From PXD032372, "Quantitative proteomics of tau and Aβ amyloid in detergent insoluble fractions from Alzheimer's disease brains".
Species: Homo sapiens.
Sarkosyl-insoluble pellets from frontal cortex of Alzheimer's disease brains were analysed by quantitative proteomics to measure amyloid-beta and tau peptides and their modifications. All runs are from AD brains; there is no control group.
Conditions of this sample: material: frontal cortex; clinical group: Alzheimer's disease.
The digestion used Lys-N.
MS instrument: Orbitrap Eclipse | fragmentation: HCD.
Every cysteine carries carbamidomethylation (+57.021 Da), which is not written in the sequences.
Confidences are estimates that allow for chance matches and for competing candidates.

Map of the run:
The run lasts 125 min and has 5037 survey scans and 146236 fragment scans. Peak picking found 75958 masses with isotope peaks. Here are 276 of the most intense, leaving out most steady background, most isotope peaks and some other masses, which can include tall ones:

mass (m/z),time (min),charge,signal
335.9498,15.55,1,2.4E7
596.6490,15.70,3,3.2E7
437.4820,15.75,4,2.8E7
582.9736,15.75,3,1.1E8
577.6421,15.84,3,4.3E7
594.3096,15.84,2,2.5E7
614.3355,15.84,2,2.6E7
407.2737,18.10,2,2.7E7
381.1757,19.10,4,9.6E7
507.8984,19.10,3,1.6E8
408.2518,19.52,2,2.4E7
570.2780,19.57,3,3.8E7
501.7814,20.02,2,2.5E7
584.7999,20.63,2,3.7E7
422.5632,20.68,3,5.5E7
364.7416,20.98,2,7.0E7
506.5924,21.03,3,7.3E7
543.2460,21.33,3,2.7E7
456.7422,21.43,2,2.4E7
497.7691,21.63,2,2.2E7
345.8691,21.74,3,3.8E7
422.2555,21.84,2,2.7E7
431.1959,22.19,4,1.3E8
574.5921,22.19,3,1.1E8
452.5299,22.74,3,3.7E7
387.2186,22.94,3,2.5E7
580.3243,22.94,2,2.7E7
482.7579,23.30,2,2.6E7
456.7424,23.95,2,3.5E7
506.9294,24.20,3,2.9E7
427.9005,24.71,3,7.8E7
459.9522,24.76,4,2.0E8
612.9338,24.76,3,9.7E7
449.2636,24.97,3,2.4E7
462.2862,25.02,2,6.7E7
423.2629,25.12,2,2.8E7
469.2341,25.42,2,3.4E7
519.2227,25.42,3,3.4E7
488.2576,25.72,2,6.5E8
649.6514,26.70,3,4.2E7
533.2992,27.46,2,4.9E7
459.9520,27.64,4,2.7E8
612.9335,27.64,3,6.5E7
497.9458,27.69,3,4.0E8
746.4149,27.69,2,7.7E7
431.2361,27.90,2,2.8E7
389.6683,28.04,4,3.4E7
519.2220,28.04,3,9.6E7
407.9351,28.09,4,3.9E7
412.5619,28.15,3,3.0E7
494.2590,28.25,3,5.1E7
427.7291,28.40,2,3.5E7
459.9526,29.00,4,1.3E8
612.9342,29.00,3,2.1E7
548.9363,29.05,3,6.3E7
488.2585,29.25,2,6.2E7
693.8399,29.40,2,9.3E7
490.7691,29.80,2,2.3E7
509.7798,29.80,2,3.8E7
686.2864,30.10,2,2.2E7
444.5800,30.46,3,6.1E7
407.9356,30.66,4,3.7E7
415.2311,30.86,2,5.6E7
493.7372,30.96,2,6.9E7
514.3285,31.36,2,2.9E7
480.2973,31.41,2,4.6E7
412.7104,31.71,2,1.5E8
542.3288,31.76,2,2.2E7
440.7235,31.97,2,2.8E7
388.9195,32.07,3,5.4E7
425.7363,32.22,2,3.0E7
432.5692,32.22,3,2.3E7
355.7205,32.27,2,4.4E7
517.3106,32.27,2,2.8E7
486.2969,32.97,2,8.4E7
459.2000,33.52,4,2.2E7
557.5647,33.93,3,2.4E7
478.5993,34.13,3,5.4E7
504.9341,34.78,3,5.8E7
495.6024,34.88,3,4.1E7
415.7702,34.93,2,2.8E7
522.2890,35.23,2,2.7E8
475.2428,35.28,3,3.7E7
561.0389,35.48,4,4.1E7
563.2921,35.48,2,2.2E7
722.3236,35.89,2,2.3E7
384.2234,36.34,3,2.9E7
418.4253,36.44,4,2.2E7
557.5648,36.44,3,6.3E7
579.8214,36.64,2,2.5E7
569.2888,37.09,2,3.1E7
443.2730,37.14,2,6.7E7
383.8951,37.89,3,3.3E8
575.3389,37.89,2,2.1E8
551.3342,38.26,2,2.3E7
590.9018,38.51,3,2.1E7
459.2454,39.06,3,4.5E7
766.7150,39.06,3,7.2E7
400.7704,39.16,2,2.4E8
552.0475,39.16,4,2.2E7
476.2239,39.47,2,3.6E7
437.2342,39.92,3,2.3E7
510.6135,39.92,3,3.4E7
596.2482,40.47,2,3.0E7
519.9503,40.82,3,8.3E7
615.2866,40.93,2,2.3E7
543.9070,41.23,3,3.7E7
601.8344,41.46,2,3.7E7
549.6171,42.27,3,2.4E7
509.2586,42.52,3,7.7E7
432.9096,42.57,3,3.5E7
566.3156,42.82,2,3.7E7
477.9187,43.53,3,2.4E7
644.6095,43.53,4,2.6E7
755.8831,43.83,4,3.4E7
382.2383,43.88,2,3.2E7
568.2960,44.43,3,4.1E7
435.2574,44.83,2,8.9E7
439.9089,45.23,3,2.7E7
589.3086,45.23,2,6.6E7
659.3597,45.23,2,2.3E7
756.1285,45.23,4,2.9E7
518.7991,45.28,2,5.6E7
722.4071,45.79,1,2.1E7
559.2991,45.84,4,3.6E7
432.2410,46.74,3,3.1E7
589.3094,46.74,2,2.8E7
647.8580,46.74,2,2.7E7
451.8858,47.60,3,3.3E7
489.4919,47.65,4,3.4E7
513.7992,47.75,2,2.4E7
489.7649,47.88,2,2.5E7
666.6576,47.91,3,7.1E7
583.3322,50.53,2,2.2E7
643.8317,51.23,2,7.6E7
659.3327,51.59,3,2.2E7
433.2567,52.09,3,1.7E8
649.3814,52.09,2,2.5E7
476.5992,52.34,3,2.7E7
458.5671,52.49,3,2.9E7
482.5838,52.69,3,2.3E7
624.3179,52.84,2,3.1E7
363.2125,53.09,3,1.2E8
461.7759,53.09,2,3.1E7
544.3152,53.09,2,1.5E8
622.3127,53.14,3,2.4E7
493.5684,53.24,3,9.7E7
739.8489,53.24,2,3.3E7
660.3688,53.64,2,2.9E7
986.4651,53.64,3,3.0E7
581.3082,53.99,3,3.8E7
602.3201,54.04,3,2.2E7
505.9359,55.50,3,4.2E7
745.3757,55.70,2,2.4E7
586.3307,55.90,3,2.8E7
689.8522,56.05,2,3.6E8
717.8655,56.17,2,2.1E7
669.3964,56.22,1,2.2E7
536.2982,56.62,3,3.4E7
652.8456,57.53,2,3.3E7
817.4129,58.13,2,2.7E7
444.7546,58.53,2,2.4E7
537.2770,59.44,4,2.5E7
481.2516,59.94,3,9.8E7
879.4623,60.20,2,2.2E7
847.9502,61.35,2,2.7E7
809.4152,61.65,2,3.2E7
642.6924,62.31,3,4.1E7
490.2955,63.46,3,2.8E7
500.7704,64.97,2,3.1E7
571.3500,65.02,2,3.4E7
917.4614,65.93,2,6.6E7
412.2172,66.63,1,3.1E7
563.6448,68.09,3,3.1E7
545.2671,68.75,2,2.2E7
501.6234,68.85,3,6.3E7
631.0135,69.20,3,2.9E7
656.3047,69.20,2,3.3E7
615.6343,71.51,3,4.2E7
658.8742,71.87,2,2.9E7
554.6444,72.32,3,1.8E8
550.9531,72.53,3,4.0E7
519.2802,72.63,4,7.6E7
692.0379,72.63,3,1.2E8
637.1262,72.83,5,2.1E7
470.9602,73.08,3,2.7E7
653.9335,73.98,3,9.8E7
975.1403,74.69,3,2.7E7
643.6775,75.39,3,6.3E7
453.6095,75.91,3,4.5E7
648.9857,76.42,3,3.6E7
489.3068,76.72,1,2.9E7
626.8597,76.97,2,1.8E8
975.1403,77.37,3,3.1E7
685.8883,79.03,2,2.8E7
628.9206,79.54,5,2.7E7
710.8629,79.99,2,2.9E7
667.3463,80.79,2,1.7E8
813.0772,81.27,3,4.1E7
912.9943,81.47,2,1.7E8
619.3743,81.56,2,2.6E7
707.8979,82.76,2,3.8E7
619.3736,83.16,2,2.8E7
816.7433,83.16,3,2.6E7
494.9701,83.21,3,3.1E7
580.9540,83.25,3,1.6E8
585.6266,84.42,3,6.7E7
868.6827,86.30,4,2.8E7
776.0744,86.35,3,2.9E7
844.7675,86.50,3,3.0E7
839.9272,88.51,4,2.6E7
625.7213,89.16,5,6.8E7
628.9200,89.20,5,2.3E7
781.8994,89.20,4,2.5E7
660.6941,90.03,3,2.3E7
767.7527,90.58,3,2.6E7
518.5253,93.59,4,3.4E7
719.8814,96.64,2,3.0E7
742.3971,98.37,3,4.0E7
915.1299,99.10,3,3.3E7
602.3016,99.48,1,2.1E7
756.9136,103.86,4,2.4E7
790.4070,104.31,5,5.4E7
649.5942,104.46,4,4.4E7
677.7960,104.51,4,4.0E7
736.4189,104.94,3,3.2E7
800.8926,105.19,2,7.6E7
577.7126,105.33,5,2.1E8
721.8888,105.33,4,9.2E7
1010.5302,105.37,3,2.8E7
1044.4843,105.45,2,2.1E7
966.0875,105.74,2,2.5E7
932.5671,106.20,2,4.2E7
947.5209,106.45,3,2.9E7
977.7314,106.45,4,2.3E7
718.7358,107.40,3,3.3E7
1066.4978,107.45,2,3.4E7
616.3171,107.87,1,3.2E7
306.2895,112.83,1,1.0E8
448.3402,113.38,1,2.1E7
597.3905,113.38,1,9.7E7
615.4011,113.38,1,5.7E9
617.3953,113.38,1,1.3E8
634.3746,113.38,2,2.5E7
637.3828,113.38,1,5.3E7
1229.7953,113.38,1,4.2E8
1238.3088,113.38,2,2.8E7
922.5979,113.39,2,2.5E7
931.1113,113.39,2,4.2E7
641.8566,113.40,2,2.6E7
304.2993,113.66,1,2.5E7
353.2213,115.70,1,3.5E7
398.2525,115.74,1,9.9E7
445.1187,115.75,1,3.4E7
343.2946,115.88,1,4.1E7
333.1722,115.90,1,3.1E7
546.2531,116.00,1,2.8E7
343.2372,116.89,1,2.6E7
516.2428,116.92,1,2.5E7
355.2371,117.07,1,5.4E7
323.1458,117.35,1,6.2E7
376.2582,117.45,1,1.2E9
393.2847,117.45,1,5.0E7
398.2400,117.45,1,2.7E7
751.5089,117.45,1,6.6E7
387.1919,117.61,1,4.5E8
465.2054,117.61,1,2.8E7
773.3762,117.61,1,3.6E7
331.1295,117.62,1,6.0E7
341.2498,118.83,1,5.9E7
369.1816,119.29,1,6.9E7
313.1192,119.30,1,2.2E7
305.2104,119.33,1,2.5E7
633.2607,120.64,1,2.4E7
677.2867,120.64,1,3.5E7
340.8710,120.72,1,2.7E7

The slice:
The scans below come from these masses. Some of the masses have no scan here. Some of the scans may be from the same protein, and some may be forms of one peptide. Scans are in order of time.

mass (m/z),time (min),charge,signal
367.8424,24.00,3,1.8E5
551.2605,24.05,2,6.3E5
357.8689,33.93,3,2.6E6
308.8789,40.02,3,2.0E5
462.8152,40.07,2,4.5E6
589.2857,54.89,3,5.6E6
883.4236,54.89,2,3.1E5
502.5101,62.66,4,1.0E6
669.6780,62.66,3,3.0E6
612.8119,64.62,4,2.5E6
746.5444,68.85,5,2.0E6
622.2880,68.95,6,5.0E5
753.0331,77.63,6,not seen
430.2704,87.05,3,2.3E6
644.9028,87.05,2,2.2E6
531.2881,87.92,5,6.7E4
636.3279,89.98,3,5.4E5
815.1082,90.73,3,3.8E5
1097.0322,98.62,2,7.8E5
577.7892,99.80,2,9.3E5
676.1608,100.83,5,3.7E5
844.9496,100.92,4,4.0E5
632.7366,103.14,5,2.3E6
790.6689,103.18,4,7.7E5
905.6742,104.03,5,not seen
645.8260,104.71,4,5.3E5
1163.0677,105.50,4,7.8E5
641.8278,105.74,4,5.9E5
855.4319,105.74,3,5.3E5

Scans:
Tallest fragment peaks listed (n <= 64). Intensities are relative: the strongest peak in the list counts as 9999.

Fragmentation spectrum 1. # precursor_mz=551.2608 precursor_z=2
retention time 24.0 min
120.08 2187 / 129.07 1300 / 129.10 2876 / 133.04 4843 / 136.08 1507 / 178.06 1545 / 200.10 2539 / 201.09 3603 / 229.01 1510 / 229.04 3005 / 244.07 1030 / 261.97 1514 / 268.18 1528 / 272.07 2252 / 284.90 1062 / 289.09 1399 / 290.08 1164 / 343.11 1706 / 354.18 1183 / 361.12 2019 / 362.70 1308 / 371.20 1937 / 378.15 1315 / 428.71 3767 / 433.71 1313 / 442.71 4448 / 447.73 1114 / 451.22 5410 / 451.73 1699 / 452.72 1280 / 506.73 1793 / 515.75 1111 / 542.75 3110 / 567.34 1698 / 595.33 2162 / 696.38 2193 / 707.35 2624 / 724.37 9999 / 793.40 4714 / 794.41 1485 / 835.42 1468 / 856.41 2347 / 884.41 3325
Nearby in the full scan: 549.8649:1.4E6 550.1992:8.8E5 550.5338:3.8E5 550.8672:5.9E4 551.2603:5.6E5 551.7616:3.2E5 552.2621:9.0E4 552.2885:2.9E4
Assigned peaks: {"y3 +CQA": 378.15, "b4": 595.33, "b5 +E": 724.37, "b5^2+": 362.70, "b6 +C": 884.41, "b6^2+": 442.71, "b7^2+ +Q": 506.73, "y2-H2O": 200.10, "y2-NH3": 201.09, "y3-NH3": 361.12, "b2-NH3": 268.18, "b5-NH3": 707.35, "b5-NH3^2+": 354.18, "b6-H2O^2+": 433.71, "a4": 567.34, "a5": 696.38, "precursor-NH3^2+": 542.75, "EC-H2O internal": 272.07, "CQ internal": 289.09, "EC internal": 290.08, "Imm-F": 120.08, "Imm-C(cam)": 133.04, "Imm-Y": 136.08}
First choice: KRYFECQA, probability 0.98
From: Tubulin-folding cofactor B (TBCB, Q99426)

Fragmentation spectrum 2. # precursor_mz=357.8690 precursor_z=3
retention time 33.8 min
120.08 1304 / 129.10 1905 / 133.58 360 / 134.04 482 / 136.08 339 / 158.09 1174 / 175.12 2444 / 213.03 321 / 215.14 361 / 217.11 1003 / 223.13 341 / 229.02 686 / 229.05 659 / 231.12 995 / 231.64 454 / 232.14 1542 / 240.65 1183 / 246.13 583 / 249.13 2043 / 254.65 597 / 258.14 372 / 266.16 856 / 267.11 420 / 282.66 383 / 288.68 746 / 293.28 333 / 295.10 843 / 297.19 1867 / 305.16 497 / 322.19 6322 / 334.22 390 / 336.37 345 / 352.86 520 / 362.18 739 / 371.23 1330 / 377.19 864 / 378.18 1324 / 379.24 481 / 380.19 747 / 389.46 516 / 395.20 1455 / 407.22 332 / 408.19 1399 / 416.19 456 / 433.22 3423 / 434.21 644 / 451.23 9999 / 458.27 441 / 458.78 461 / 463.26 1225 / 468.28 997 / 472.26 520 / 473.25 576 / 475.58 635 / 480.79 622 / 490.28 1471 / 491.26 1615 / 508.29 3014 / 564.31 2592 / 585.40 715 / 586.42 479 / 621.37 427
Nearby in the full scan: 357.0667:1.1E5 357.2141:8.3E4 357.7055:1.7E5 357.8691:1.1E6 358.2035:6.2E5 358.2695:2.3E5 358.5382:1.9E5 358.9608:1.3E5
Assigned peaks: {"y1 +R": 175.12, "y2 +F": 322.19, "y3 +E": 451.23, "y4 +I": 564.31, "y4^2+": 282.66, "b2 +KH": 266.16, "b2^2+": 133.58, "b3 +E": 395.20, "b4 +L": 508.29, "b4^2+": 254.65, "b5 +I": 621.37, "y1-NH3": 158.09, "y2-NH3": 305.16, "y3-H2O": 433.22, "y3-H2O^2+": 217.11, "b2-NH3": 249.13, "b3-H2O": 377.19, "b3-NH3": 378.18, "b4-H2O": 490.28, "b4-NH3": 491.26, "b4-NH3^2+": 246.13, "HE internal": 267.11, "HEL-H2O internal": 362.18, "HEL internal": 380.19, "Imm-F": 120.08}
First choice: KHELIEFR, probability 0.99
From: Clathrin heavy chain 1 (CLTC, Q00610)

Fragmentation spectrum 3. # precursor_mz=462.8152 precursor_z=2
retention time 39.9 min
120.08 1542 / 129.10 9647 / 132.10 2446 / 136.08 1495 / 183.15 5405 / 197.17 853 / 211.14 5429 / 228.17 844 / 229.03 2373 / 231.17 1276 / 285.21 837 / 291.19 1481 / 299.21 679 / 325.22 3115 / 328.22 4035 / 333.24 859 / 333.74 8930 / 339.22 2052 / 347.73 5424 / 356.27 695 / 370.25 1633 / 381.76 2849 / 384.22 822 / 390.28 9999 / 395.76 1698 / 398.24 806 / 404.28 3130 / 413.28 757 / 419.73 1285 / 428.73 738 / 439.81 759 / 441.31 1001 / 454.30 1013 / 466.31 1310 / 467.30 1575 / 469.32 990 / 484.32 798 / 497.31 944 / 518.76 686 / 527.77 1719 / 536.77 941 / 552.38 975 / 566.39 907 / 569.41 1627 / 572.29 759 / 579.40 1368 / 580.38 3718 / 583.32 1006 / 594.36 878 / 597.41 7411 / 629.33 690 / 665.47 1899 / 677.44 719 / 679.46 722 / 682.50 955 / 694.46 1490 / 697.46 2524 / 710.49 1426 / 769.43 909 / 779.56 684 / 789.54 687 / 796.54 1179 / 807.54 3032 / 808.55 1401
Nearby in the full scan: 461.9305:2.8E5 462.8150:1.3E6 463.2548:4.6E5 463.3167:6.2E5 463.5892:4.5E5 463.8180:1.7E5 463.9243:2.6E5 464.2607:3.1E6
Assigned peaks: {"y2 +LV": 231.17, "y3 +P": 328.22, "y4 +L": 441.31, "y6 +KQ": 697.46, "y7 +V": 796.54, "b2 +KV": 228.17, "b3 +K": 356.27, "b4 +Q": 484.32, "b5 +L": 597.41, "b5^2+": 299.21, "b6 +P": 694.46, "b6^2+": 347.73, "b7 +L": 807.54, "b7^2+": 404.28, "b2-NH3": 211.14, "b4-H2O": 466.31, "b4-NH3": 467.30, "b5-H2O": 579.40, "b5-NH3": 580.38, "b6-NH3": 677.44, "b6-NH3^2+": 339.22, "b7-H2O": 789.54, "b7-NH3^2+": 395.76, "a5": 569.41, "precursor-NH3^2+": 454.30, "KQL internal": 370.25, "VKQL internal": 469.32}
First choice: KVKQLPLV, probability 0.98
From: Clathrin heavy chain 1 (CLTC, Q00610)

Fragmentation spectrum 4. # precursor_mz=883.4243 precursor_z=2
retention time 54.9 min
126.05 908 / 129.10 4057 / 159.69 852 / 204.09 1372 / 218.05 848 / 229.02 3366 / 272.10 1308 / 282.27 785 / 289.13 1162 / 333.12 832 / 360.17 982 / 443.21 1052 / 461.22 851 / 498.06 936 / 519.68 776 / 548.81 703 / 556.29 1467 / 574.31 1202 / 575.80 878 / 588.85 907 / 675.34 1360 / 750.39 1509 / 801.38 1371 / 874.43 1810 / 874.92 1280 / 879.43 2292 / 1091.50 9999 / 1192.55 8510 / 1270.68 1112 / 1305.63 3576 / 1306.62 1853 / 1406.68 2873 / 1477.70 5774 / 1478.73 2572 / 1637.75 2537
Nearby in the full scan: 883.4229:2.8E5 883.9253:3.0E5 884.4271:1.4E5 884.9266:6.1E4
Assigned peaks: {"y6": 750.39, "y7 +E": 879.43, "y9 +PD": 1091.50, "y10 +T": 1192.55, "y11 +I": 1305.63, "y12 +T": 1406.68, "y13 +A": 1477.70, "y14 +C": 1637.75, "b2 +KC": 289.13, "b3 +A": 360.17, "b4 +T": 461.22, "b5 +I": 574.31, "b6 +T": 675.34, "b2-NH3": 272.10, "b4-H2O": 443.21, "b5-H2O": 556.29, "precursor-H2O^2+": 874.43, "precursor-NH3^2+": 874.92}
First choice: KCATITPDEARVEEF, probability 0.99
From: Isocitrate dehydrogenase [NADP], mitochondrial (IDH2, P48735)

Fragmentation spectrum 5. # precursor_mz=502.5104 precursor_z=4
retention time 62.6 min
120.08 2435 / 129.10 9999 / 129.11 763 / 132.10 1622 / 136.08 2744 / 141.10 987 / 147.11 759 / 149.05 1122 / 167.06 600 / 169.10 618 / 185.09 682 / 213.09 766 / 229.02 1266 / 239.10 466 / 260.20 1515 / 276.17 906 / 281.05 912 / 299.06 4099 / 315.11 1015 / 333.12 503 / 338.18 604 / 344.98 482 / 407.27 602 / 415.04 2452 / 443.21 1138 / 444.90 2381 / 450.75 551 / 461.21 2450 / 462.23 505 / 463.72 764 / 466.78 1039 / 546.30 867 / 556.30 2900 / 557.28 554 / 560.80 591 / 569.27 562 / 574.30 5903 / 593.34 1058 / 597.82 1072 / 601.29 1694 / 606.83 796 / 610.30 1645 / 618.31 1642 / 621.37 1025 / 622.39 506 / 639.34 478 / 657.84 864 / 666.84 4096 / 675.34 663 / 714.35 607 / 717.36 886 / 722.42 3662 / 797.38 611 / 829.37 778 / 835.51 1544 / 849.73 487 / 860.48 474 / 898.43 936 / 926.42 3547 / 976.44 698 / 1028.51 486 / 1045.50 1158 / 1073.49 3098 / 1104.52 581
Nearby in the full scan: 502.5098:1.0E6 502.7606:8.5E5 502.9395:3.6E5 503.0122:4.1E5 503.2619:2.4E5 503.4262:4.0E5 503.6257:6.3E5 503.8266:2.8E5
Compared with scan 4, this peptide measures about 241.18 Da heavier. Shared peaks include scan 4's b4, b5 and b6.
Assigned peaks: {"y1 +L": 132.10, "y2 +K": 260.20, "y3 +F": 407.27, "y9^2+": 560.80, "y10^2+ +D": 618.31, "y11^2+ +P": 666.84, "y11^3+": 444.90, "y12^2+ +T": 717.36, "b4": 461.21, "b5 +I": 574.30, "b6 +T": 675.34, "b6^2+": 338.18, "y11-H2O^2+": 657.84, "b4-H2O": 443.21, "b5-H2O": 556.30, "b5-NH3": 557.28, "a5": 546.30, "CAT-H2O internal": 315.11, "CAT internal": 333.12, "PDEAR internal": 569.27, "Imm-F": 120.08, "Imm-R": 129.11}
First choice: KCATITPDEARVEEFKL, probability 0.99
From: Isocitrate dehydrogenase [NADP], mitochondrial (IDH2, P48735)

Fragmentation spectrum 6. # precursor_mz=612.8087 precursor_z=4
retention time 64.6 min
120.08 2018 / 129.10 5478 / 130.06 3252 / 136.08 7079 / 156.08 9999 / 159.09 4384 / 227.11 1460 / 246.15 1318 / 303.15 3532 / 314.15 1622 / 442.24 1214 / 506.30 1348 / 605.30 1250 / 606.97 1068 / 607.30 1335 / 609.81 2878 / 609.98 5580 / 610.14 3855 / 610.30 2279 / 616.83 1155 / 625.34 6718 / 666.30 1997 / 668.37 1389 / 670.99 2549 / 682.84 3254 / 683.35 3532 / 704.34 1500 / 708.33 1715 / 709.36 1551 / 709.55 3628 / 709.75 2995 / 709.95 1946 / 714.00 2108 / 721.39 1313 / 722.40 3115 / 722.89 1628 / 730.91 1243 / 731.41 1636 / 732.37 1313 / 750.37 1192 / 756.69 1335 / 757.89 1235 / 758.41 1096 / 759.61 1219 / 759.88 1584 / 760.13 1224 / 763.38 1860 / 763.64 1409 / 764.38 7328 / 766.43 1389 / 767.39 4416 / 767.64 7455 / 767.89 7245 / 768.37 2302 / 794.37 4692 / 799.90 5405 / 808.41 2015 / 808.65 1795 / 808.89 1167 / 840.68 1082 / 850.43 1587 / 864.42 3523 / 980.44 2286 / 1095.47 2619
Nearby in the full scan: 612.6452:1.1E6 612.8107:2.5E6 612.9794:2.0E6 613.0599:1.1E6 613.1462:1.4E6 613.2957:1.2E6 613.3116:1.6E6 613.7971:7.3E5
Assigned peaks: {"y10^2+": 625.34, "y12^2+ +YD": 764.38, "y13^2+ +A": 799.90, "y14^2+ +E": 864.42, "b4": 506.30, "b6 +SQ": 721.39, "b7 +E": 850.43, "Imm-F": 120.08, "Imm-Y": 136.08}
First choice: KYTISQEAYDQRQDTVRSFL, probability 0.90
From: Tubulin-folding cofactor B (TBCB, Q99426)

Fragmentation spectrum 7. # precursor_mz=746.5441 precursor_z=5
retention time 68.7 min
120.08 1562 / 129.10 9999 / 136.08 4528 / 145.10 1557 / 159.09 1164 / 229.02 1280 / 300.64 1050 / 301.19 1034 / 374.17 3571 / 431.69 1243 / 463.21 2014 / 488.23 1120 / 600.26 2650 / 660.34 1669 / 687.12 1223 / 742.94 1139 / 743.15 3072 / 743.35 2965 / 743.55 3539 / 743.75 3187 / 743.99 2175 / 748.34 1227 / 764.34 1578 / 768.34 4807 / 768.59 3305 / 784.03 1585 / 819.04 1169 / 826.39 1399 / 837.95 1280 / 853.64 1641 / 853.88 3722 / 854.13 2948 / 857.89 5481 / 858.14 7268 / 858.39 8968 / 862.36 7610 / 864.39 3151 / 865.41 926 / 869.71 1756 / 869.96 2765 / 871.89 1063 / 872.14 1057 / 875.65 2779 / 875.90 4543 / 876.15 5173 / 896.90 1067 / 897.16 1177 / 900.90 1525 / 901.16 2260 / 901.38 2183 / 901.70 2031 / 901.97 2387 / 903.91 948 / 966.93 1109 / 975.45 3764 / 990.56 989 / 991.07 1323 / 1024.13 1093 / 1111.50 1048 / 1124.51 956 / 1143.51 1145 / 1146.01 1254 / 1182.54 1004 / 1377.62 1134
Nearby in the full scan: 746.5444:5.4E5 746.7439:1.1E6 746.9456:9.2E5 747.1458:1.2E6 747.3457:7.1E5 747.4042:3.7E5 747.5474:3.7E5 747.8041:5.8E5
Assigned peaks: {"y3 +RCQ": 463.21, "y4 +H": 600.26, "y4^2+": 300.64, "y5^2+ +F": 374.17, "y6 +D": 862.36, "y6^2+": 431.69, "y7 +L": 975.45, "y7^2+": 488.23, "y26^3+": 1143.51, "b3 +KTA": 301.19, "b6 +PFD": 660.34, "b20^3+": 826.39, "b21^3+ +N": 864.39, "b22^2+ +Y": 1377.62, "precursor-H2O^5+": 742.94, "precursor-NH3^5+": 743.15, "Imm-F": 120.08, "Imm-Y": 136.08, "Imm-W": 159.09, "precursor-NH3^5+ M+1": 743.35, "precursor-NH3^5+ M+2": 743.55, "precursor-NH3^5+ M+3": 743.75}
First choice: KTAPFDSRFPNQNQTRNCWQNYLDFHRCQ, probability 0.90
From: Cytochrome c oxidase subunit 6B1 (COX6B1, P14854)

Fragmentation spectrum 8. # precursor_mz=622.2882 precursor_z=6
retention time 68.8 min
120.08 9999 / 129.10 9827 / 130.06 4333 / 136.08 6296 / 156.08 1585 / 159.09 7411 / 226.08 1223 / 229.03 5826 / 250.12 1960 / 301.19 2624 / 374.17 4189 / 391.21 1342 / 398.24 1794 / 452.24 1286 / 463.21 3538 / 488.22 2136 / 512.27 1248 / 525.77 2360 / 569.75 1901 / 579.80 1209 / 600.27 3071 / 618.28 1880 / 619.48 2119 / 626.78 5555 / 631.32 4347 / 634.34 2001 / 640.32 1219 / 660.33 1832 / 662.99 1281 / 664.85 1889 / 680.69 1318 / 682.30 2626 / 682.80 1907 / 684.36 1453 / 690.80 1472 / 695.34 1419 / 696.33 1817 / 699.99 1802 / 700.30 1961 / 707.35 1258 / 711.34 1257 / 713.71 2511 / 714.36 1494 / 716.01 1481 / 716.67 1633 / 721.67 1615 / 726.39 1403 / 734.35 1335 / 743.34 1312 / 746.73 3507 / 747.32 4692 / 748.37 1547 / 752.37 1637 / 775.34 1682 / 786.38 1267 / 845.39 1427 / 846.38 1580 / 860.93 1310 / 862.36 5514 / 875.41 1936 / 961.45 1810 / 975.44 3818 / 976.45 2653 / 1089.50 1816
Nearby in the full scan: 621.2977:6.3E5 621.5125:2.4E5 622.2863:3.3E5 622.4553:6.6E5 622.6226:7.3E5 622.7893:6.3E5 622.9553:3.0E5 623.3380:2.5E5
The same neutral mass as scan 7, at another charge and at about the same time. Recurring here: that scan's b3, b6, y3, y4, y5^2+, y6, y7 and y7^2+.
Assigned peaks: {"y3 +RCQ": 463.21, "y4 +H": 600.27, "y5 +F": 747.32, "y5^2+": 374.17, "y6 +D": 862.36, "y7 +L": 975.44, "y7^2+": 488.22, "y8^2+ +Y": 569.75, "y9^2+ +N": 626.78, "y10^2+ +Q": 690.80, "y15^3+": 699.99, "b3 +KTA": 301.19, "b4 +P": 398.24, "b6 +FD": 660.33, "b8^2+ +SR": 452.24, "b9^2+ +F": 525.77, "b11^2+ +PN": 631.32, "b12^2+ +Q": 695.34, "b13^2+ +N": 752.37, "b18^3+": 721.67, "b26^3+": 1089.50, "y9-NH3^2+": 618.28, "y10-NH3^2+": 682.30, "y11-NH3^2+": 775.34, "SRF internal": 391.21, "Imm-F": 120.08, "Imm-Y": 136.08, "Imm-W": 159.09}
First choice: KTAPFDSRFPNQNQTRNCWQNYLDFHRCQ, probability 0.99
From: Cytochrome c oxidase subunit 6B1 (COX6B1, P14854)

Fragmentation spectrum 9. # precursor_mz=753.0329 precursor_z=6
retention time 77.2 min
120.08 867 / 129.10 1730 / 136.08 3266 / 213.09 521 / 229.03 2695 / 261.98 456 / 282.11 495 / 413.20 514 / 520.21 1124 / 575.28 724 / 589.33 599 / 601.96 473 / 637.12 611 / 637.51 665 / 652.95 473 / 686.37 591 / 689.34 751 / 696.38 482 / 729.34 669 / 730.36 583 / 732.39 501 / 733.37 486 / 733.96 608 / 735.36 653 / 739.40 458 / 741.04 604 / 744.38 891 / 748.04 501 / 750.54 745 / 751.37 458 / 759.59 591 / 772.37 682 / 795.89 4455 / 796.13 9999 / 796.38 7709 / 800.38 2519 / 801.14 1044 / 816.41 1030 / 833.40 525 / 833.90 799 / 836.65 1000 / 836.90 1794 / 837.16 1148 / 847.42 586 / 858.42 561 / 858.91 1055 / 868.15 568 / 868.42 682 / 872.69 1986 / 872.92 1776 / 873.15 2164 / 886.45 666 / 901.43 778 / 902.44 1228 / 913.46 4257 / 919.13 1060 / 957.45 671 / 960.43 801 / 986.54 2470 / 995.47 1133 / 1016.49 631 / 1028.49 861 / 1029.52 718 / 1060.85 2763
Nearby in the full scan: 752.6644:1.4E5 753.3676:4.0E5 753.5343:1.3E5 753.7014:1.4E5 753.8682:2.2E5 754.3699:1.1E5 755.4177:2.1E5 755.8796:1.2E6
Assigned peaks: {"y5": 589.33, "y7 +ED": 833.40, "y15^2+": 833.90, "y16^2+ +H": 902.44, "y16^3+": 601.96, "y18^2+ +ID": 1016.49, "y26^3+": 995.47, "y27^3+ +V": 1028.49, "y28^3+ +P": 1060.85, "b6": 729.34, "b7 +A": 800.38, "b8 +L": 913.46, "Imm-Y": 136.08}
First choice: KLDQEDALLGSYPVDDGCRIHVIDHSGARLGEYEDVSRVE, probability 0.90
From: Tubulin-folding cofactor B (TBCB, Q99426)

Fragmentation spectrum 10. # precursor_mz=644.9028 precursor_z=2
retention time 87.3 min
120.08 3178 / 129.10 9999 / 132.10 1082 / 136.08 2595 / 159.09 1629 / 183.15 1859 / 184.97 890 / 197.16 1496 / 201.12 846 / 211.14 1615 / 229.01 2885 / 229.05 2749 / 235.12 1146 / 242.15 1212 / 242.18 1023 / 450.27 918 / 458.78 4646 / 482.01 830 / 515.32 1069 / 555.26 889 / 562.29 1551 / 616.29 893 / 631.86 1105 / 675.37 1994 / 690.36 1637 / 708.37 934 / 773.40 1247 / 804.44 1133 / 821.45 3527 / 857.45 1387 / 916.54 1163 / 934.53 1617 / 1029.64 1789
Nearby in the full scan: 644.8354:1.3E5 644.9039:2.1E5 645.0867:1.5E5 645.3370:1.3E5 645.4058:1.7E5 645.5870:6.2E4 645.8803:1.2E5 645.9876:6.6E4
Assigned peaks: {"y1 +L": 132.10, "y7": 821.45, "y8 +L": 934.53, "b2 +KL": 242.18, "b8": 916.54, "b8^2+": 458.78, "b9 +I": 1029.64, "b9^2+": 515.32, "b8-NH3^2+": 450.27, "PHVDI internal": 562.29, "PHVDIQ internal": 690.36}
First choice: KLILPHVDIQL, probability 0.99
From: Isocitrate dehydrogenase [NADP], mitochondrial (IDH2, P48735)

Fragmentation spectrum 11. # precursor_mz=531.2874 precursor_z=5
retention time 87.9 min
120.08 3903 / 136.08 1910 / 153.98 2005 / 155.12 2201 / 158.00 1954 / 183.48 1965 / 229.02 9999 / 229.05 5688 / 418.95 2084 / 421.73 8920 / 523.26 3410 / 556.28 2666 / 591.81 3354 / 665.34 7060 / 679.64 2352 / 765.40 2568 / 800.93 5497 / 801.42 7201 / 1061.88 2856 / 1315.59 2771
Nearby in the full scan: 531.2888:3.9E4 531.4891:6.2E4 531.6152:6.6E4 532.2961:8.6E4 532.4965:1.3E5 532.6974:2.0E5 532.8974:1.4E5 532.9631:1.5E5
Assigned peaks: {"y10^2+": 591.81, "y11^2+ +F": 665.34, "y13^2+ +SI": 765.40, "y14^2+ +A": 800.93, "b8^2+": 421.73, "Imm-F": 120.08, "y14^2+ M+1": 801.42}
First choice: KGRPTSTNPIASIFAWTRGLEHRG, probability 0.60
From: Isocitrate dehydrogenase [NADP], mitochondrial (IDH2, P48735), if the peptide is right

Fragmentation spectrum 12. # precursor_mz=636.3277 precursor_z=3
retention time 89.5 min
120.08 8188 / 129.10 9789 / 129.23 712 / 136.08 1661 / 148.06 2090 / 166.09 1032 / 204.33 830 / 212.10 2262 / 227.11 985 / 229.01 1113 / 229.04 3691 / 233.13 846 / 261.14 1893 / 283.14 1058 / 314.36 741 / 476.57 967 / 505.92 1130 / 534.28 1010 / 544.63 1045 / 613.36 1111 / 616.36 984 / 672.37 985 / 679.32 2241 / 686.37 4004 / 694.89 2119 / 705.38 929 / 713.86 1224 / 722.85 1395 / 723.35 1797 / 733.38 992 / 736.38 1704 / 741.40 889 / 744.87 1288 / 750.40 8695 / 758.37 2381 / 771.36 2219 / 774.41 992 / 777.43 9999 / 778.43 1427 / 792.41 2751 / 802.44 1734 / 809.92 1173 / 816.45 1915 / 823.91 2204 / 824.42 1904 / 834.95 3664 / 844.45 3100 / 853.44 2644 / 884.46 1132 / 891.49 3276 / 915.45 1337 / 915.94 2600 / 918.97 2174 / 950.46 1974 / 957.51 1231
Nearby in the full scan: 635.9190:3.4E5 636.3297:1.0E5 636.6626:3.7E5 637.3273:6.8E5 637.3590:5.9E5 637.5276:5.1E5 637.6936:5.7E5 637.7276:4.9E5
Assigned peaks: {"y1 +E": 148.06, "y2 +L": 261.14, "b7": 771.36, "b8 +L": 884.46, "b12^2+": 686.37, "b13^2+ +Q": 750.40, "b14^2+ +M(ox)": 823.91, "b13-H2O^2+": 741.40, "Imm-F": 120.08}
First choice: KLDGNQDLIRFAQM(ox)LE, probability 0.90
From: Isocitrate dehydrogenase [NADP], mitochondrial (IDH2, P48735)

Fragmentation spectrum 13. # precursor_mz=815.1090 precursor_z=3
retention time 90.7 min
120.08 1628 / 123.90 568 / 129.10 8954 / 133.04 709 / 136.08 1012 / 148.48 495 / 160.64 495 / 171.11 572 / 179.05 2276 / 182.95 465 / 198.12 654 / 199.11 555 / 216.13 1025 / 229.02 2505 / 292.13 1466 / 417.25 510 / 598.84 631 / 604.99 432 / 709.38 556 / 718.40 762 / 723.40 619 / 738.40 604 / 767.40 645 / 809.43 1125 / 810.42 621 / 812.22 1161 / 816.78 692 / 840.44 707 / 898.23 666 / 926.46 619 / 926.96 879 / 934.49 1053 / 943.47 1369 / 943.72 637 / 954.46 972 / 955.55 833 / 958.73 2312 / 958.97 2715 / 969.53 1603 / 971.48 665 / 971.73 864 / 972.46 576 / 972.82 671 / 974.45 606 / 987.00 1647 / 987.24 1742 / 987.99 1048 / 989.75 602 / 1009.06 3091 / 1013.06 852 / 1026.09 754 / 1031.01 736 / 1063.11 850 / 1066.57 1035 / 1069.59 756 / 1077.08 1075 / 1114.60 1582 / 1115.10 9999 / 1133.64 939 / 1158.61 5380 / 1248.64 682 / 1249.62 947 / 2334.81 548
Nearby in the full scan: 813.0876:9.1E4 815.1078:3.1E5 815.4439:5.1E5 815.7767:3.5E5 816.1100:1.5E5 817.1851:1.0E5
Assigned peaks: {"y1 +C": 179.05, "y2 +I": 292.13, "y7": 934.49, "y11": 1248.64, "y20^2+": 1114.60, "b2 +KS": 216.13, "b2-H2O": 198.12, "b2-NH3": 199.11, "precursor-NH3^3+": 809.43, "Imm-F": 120.08, "Imm-C(cam)": 133.04}
First choice: KSPNGTIRN(deam)ILGGTVFREPIIC, probability 0.50 or KSPN(deam)GTIRNILGGTVFREPIIC, probability 0.25
The doubt is over which residue is modified.
From: Isocitrate dehydrogenase [NADP], mitochondrial (IDH2, P48735), if the peptide is right

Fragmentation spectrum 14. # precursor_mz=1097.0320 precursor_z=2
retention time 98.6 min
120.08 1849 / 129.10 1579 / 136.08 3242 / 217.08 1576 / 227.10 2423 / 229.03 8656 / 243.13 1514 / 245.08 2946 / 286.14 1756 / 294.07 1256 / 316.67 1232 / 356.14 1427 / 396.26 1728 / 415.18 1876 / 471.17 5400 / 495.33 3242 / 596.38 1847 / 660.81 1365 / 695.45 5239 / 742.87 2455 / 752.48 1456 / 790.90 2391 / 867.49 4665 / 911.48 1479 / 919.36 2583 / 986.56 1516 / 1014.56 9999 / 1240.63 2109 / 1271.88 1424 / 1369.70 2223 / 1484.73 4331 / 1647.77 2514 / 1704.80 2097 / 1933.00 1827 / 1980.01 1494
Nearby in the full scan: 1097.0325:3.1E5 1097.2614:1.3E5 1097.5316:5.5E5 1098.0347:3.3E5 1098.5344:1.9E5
Assigned peaks: {"b4": 396.26, "b5 +V": 495.33, "b6 +T": 596.38, "b7 +V": 695.45, "b8 +G": 752.48, "b9 +D": 867.49, "b10 +F": 1014.56, "b13 +PEE": 1369.70, "b14 +D": 1484.73, "b14^2+": 742.87, "b15 +Y": 1647.77, "b16 +G": 1704.80, "y2-H2O": 243.13, "a10": 986.56, "ED-CO internal": 217.08, "PE internal": 227.10, "ED internal": 245.08, "GLD internal": 286.14, "PEE internal": 356.14, "GLDE internal": 415.18, "PEED internal": 471.17, "Imm-F": 120.08, "Imm-Y": 136.08}
First choice: KPAVVTVGDFPEEDYGLDEI, probability 0.99
From: Tubulin-folding cofactor B (TBCB, Q99426)

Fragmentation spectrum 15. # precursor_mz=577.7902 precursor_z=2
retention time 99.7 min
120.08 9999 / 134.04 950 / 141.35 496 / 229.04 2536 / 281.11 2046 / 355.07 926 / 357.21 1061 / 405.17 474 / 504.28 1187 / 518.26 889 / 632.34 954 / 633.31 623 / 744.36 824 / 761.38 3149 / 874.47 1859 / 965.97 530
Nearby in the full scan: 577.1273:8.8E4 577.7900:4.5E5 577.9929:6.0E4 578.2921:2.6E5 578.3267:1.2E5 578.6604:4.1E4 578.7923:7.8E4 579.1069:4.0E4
Assigned peaks: {"y1 +D": 134.04, "y2 +F": 281.11, "b3 +KDI": 357.21, "b4 +F": 504.28, "b5 +Q": 632.34, "b6 +E": 761.38, "b7 +I": 874.47, "b6-NH3": 744.36, "IFQE internal": 518.26, "Imm-F": 120.08}
First choice: KDIFQEIFD, probability 0.99
From: Isocitrate dehydrogenase [NADP], mitochondrial (IDH2, P48735)

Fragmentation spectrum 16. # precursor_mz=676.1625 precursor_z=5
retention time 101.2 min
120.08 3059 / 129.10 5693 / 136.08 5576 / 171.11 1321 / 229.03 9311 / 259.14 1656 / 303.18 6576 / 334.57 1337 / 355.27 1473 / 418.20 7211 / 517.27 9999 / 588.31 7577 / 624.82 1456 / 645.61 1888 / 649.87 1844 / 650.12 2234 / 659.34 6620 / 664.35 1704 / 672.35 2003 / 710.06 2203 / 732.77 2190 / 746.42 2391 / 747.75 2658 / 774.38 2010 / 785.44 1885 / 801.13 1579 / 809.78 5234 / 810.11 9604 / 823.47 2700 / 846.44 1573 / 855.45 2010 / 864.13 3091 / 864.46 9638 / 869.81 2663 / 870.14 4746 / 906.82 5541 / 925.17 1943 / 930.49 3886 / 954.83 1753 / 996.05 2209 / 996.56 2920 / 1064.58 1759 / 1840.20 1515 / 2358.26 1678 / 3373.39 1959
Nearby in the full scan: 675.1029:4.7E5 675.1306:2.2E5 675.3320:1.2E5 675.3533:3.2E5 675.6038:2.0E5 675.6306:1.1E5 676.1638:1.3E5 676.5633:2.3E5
Assigned peaks: {"y3 +GAR": 303.18, "y4 +D": 418.20, "y5 +V": 517.27, "y5^2+": 259.14, "y6 +A": 588.31, "y7 +A": 659.34, "b3 +KLL": 355.27, "b6 +YNN": 746.42, "b18^2+": 996.05, "b19^2+ +H": 1064.58, "b19^3+": 710.06, "b20^3+ +L": 747.75, "b22^3+ +GE": 809.78, "b23^3+ +Y": 864.13, "b24^3+ +Q": 906.82, "b25^3+ +A": 930.49, "LG internal": 171.11, "Imm-F": 120.08, "Imm-Y": 136.08, "b22^3+ M+1": 810.11}
First choice: KLLYNNVSNFGRLASTLVHLGEYQAAVDGAR, probability 0.90
From: Clathrin heavy chain 1 (CLTC, Q00610)

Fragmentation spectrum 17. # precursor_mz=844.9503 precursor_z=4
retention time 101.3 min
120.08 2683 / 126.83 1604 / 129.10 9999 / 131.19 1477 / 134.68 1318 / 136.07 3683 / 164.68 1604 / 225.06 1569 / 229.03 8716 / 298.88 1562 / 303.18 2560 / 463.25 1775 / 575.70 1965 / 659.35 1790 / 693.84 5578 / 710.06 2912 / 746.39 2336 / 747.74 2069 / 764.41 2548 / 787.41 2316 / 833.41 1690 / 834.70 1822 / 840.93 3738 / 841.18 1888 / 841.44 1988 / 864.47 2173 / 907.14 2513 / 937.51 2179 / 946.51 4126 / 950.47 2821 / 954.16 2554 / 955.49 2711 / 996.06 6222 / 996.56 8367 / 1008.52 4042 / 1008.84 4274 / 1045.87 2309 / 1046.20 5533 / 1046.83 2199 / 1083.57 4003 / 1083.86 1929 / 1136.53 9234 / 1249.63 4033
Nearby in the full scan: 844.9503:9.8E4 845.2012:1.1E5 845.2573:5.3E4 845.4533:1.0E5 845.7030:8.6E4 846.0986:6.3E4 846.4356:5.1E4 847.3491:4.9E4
Same neutral mass as scan 16, in a different charge state and at about the same time. Shared peaks include scan 16's b18^2+, b19^3+, b20^3+, y3 and y7.
Assigned peaks: {"y3 +GAR": 303.18, "y7": 659.35, "y8 +Q": 787.41, "y9 +Y": 950.47, "y11 +GE": 1136.53, "y12 +L": 1249.63, "y13^2+ +H": 693.84, "y29^3+": 1045.87, "y30^3+ +L": 1083.57, "b17^2+": 946.51, "b18^2+ +V": 996.06, "b19^3+ +H": 710.06, "b20^3+ +L": 747.74, "b26^3+": 954.16, "y16-H2O^2+": 841.44, "b17-H2O^2+": 937.51, "Imm-F": 120.08, "Imm-Y": 136.07, "b18^2+ M+1": 996.56, "y29^3+ M+1": 1046.20}
First choice: KLLYNNVSNFGRLASTLVHLGEYQAAVDGAR, probability 0.90
From: Clathrin heavy chain 1 (CLTC, Q00610)

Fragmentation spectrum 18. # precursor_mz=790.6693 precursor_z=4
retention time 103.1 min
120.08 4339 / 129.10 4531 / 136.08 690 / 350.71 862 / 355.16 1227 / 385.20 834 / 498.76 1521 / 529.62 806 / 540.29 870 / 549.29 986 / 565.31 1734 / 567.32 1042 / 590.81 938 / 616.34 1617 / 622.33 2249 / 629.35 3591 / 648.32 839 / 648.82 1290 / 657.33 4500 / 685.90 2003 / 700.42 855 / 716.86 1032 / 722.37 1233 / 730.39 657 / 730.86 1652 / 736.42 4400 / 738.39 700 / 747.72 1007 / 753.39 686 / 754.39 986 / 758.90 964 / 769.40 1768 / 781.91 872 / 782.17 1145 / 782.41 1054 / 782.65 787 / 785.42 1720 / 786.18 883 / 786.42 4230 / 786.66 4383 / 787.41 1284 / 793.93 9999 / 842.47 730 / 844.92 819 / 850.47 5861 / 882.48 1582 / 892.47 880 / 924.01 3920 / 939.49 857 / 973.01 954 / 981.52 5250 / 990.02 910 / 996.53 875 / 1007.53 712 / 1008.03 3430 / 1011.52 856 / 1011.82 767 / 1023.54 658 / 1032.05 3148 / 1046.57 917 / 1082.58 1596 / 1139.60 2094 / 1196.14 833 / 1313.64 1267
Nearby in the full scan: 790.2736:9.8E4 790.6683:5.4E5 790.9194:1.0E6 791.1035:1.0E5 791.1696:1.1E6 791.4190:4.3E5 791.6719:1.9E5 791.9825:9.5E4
Assigned peaks: {"y6": 700.42, "y6^2+": 350.71, "y10^2+": 565.31, "y11^2+ +K": 629.35, "y12^2+ +I": 685.90, "y13^2+ +T": 736.42, "y14^2+ +D": 793.93, "y14^3+": 529.62, "y15^2+ +L": 850.47, "y15^3+": 567.32, "y16^2+ +F": 924.01, "y16^3+": 616.34, "y17^2+ +D": 981.52, "y18^2+ +T": 1032.05, "y19^2+ +T": 1082.58, "y20^2+ +N": 1139.60, "y21^2+ +L": 1196.14, "y23^3+ +HF": 892.47, "b5": 622.33, "b6 +F": 769.40, "b6^2+": 385.20, "b7 +L": 882.48, "b8 +N": 996.53, "b8^2+": 498.76, "b9^2+ +T": 549.29, "b11 +TD": 1313.64, "b11^2+": 657.33, "b12^2+ +F": 730.86, "b13^2+ +L": 787.41, "b14^2+ +D": 844.92, "b20^3+": 782.41, "y14-NH3^2+": 785.42, "y17-NH3^2+": 973.01, "y18-NH3^2+": 1023.54, "b9-H2O^2+": 540.29, "b10-H2O^2+": 590.81, "b11-H2O^2+": 648.32, "b11-NH3^2+": 648.82, "precursor-NH3^4+": 786.42, "Imm-F": 120.08, "precursor-NH3^4+ M+1": 786.66}
First choice: KLNEHFLNTTDFLDTIKSNLDRALGRQ, probability 0.99
From: Isocitrate dehydrogenase [NADP], mitochondrial (IDH2, P48735)

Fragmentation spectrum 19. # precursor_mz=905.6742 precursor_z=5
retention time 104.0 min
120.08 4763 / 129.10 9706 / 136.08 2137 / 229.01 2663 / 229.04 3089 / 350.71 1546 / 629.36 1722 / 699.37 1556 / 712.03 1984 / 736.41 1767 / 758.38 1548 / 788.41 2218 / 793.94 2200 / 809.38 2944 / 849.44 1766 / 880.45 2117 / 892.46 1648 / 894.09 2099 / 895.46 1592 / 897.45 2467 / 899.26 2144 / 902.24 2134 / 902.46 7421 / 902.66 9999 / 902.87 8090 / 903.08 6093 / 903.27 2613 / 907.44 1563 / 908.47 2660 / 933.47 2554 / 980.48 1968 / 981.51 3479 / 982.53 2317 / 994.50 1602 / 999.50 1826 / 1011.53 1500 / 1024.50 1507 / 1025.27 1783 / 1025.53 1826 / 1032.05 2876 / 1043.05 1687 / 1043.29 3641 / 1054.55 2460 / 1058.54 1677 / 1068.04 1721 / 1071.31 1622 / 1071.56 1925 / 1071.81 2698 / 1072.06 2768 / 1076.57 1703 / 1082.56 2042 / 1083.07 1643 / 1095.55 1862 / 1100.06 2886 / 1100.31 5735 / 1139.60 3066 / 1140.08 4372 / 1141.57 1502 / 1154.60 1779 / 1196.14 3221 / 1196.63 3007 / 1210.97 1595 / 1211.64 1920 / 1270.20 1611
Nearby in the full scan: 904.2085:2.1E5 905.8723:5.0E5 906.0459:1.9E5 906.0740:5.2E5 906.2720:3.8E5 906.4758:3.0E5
Against scan 18, this peptide measures about 1364.69 Da heavier. Shared peaks include that scan's y13^2+, y14^2+, y17^2+, y18^2+, y19^2+, y20^2+, y21^2+ and y23^3+.
Assigned peaks: {"y6^2+": 350.71, "y11^2+": 629.36, "y13^2+ +TI": 736.41, "y14^2+ +D": 793.94, "y17^2+ +DFL": 981.51, "y18^2+ +T": 1032.05, "y19^2+ +T": 1082.56, "y20^2+ +N": 1139.60, "y21^2+ +L": 1196.14, "y23^3+ +HF": 892.46, "b7": 758.38, "b8 +H": 895.46, "b19^3+": 712.03, "y9-NH3": 1025.53, "b19-H2O^2+": 1058.54, "Imm-F": 120.08}
First choice: KDLAGCIHGLSNVKLNEHFLNTTDFLDTIKSNLDRALGRQ, probability 0.90
From: Isocitrate dehydrogenase [NADP], mitochondrial (IDH2, P48735)

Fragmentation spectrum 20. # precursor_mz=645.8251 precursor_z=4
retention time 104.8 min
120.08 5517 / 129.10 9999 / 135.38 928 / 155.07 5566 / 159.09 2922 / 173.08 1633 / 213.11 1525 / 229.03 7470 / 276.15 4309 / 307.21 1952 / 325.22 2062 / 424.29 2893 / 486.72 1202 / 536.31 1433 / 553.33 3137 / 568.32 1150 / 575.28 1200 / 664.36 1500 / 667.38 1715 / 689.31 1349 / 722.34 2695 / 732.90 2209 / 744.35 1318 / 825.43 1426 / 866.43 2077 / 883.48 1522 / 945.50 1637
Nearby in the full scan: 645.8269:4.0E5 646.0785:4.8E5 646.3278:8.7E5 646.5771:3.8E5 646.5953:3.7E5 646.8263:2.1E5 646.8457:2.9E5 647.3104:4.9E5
Assigned peaks: {"y2 +KE": 276.15, "y4 +FI": 536.31, "y5 +Q": 664.36, "y10^2+": 667.38, "y11^2+ +M": 732.90, "b3 +KPV": 325.22, "b4 +V": 424.29, "b5 +E": 553.33, "b3-H2O": 307.21, "Imm-F": 120.08, "Imm-W": 159.09}
First choice: KPVVEM(ox)DGDEMTRIIWQFIKE, probability 0.80 or KPVVEMDGDEM(ox)TRIIWQFIKE, probability 0.05
The doubt is over which residue is modified.
From: Isocitrate dehydrogenase [NADP], mitochondrial (IDH2, P48735)

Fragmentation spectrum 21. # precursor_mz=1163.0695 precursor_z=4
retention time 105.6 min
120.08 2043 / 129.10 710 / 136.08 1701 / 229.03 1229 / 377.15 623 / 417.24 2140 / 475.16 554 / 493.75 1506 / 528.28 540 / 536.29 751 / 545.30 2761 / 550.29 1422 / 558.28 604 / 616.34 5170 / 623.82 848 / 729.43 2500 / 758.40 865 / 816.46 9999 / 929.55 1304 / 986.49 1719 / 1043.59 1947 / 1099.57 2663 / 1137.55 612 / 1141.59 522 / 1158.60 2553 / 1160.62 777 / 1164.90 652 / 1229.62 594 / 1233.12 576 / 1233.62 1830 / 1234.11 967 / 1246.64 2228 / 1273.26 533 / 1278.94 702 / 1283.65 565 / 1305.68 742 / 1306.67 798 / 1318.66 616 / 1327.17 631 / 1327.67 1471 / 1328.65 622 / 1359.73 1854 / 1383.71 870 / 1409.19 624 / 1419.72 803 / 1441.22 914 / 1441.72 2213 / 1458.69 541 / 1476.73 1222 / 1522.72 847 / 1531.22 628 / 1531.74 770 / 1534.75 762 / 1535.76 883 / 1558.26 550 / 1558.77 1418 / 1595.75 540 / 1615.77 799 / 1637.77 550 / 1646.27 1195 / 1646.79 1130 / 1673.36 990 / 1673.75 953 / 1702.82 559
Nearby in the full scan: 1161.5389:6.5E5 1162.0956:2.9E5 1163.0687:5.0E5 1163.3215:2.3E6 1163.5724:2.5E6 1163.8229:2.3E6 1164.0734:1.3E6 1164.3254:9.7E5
Assigned peaks: {"y3 +RLE": 417.24, "y4 +Q": 545.30, "y5 +A": 616.34, "y6 +L": 729.43, "y7 +S": 816.46, "y8 +I": 929.55, "y9 +N": 1043.59, "y10 +D": 1158.60, "y11 +F": 1305.68, "y12 +N": 1419.72, "y13 +D": 1534.75, "b5": 558.28, "b7 +SL": 758.40, "b9 +NN": 986.49, "b9^2+": 493.75, "b10 +L": 1099.57, "b10^2+": 550.29, "b11 +F": 1246.64, "b11^2+": 623.82, "b12 +I": 1359.73, "b21^2+": 1233.12, "b22^2+ +T": 1283.65, "b23^2+ +S": 1327.17, "b24^2+ +I": 1383.71, "b25^2+ +D": 1441.22, "b26^2+ +A": 1476.73, "b27^2+ +Y": 1558.26, "b28^2+ +D": 1615.77, "y4-NH3": 528.28, "y10-NH3": 1141.59, "b11-NH3": 1229.62, "b23-NH3^2+": 1318.66, "DNF internal": 377.15, "TEED internal": 475.16, "Imm-F": 120.08, "Imm-Y": 136.08, "b23^2+ M+1": 1327.67, "b25^2+ M+1": 1441.72, "y13 M+1": 1535.76, "b27^2+ M+1": 1558.77}
First choice: KSVNESLNNLFITEEDYQALRTSIDAYDNFDNISLAQRLE, probability 0.99
From: Clathrin heavy chain 1 (CLTC, Q00610)

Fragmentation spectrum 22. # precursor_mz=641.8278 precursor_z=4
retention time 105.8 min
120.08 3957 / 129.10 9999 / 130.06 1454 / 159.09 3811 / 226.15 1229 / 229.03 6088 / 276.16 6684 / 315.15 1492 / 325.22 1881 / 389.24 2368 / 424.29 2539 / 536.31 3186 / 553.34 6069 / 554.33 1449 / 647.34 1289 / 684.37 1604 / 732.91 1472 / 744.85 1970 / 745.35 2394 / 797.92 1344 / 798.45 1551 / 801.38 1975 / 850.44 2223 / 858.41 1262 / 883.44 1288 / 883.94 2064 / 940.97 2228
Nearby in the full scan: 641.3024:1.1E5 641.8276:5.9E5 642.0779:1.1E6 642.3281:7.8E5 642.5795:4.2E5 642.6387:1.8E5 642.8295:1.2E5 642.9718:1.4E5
Assigned peaks: {"y2 +KE": 276.16, "y3 +I": 389.24, "y4 +F": 536.31, "y6 +WQ": 850.44, "y11^2+": 732.91, "y14^2+ +GDE": 883.44, "y15^2+ +D": 940.97, "b2 +KP": 226.15, "b3 +V": 325.22, "b4 +V": 424.29, "b5 +E": 553.34, "b6 +M": 684.37, "b13^2+": 744.85, "b14^2+ +I": 801.38, "y5-NH3": 647.34, "WQ internal": 315.15, "Imm-F": 120.08, "Imm-W": 159.09, "b13^2+ M+1": 745.35, "y14^2+ M+1": 883.94}
First choice: KPVVEMDGDEMTRIIWQFIKE, probability 0.99
From: Isocitrate dehydrogenase [NADP], mitochondrial (IDH2, P48735)

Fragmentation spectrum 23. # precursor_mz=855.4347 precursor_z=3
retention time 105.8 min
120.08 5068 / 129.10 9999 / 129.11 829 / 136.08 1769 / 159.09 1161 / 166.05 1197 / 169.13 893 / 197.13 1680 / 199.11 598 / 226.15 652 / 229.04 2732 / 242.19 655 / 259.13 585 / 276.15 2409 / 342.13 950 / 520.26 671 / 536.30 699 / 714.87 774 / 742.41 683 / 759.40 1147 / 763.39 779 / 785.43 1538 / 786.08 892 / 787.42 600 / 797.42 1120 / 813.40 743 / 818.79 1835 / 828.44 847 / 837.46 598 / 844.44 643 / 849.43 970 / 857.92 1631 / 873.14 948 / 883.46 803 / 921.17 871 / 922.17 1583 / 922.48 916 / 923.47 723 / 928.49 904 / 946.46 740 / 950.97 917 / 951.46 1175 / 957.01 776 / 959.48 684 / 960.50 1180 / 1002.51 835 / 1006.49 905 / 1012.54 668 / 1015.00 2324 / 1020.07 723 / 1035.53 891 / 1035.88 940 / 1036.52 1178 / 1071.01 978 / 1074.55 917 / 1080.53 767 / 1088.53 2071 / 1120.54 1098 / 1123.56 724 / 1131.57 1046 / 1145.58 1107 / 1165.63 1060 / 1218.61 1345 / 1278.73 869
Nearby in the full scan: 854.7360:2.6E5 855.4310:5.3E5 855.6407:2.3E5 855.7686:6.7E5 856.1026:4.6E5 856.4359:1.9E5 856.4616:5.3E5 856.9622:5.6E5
The same neutral mass as scan 22, at another charge and at about the same time. The peaks in common include scan 22's b2, y2, y4 and y14^2+.
Assigned peaks: {"y2 +KE": 276.15, "y4 +FI": 536.30, "y12^2+": 797.42, "y14^2+ +GD": 883.46, "y16^2+ +MD": 1006.49, "y17^2+ +E": 1071.01, "y18^2+ +V": 1120.54, "y20^2+ +PV": 1218.61, "b2 +KP": 226.15, "b15^2+": 857.92, "b16^2+ +W": 950.97, "b17^2+ +Q": 1015.00, "b18^2+ +F": 1088.53, "y2-NH3": 259.13, "precursor-H2O^3+": 849.43, "Imm-F": 120.08, "Imm-R": 129.11, "Imm-W": 159.09}
First choice: KPVVEMDGDEMTRIIWQFIKE, probability 0.99
From: Isocitrate dehydrogenase [NADP], mitochondrial (IDH2, P48735)

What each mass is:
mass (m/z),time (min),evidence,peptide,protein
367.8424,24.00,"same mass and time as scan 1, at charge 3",KRYFECQA,TBCB
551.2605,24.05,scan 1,KRYFECQA,TBCB
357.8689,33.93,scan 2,KHELIEFR,CLTC
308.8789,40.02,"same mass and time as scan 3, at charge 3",KVKQLPLV,CLTC
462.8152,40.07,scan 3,KVKQLPLV,CLTC
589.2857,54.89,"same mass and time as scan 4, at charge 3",KCATITPDEARVEEF,IDH2
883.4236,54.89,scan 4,KCATITPDEARVEEF,IDH2
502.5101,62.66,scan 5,KCATITPDEARVEEFKL,IDH2
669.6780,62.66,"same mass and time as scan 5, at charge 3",KCATITPDEARVEEFKL,IDH2
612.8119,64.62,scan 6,KYTISQEAYDQRQDTVRSFL,TBCB
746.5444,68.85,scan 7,KTAPFDSRFPNQNQTRNCWQNYLDFHRCQ,COX6B1
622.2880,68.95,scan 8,KTAPFDSRFPNQNQTRNCWQNYLDFHRCQ,COX6B1
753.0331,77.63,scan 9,KLDQEDALLGSYPVDDGCRIHVIDHSGARLGEYEDVSRVE,TBCB
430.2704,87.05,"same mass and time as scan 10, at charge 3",KLILPHVDIQL,IDH2
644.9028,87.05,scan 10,KLILPHVDIQL,IDH2
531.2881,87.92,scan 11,KGRPTSTNPIASIFAWTRGLEHRG (uncertain),"IDH2, if the peptide is right"
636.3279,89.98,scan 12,KLDGNQDLIRFAQM(ox)LE,IDH2
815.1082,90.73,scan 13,KSPNGTIRN(deam)ILGGTVFREPIIC (uncertain),"IDH2, if the peptide is right"
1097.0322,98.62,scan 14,KPAVVTVGDFPEEDYGLDEI,TBCB
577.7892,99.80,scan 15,KDIFQEIFD,IDH2
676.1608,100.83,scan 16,KLLYNNVSNFGRLASTLVHLGEYQAAVDGAR,CLTC
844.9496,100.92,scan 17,KLLYNNVSNFGRLASTLVHLGEYQAAVDGAR,CLTC
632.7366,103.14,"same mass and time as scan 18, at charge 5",KLNEHFLNTTDFLDTIKSNLDRALGRQ,IDH2
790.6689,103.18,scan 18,KLNEHFLNTTDFLDTIKSNLDRALGRQ,IDH2
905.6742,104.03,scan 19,KDLAGCIHGLSNVKLNEHFLNTTDFLDTIKSNLDRALGRQ,IDH2
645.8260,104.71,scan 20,KPVVEM(ox)DGDEMTRIIWQFIKE (site uncertain),IDH2
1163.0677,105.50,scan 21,KSVNESLNNLFITEEDYQALRTSIDAYDNFDNISLAQRLE,CLTC
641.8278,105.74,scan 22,KPVVEMDGDEMTRIIWQFIKE,IDH2
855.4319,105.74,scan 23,KPVVEMDGDEMTRIIWQFIKE,IDH2

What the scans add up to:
- Scans 1, 6, 9 and 14: 4 peptides of Tubulin-folding cofactor B (TBCB, Q99426). These scans cover residues 66-125, 211-218 and 225-244 of its 244 residues.
- Scans 2, 3, 16, 17 and 21: 4 peptides of Clathrin heavy chain 1 (CLTC, Q00610). These scans cover residues 1215-1245, 1441-1448 and 1461-1508 of its 1675 residues.
- Scans 4, 5, 10, 12, 15, 18, 19, 20, 22 and 23: 8 peptides of Isocitrate dehydrogenase [NADP], mitochondrial (IDH2, P48735). These scans cover residues 48-79, 112-128, 263-271, 384-399 and 413-452 of its 452 residues. Scans 11 and 13 may belong here too.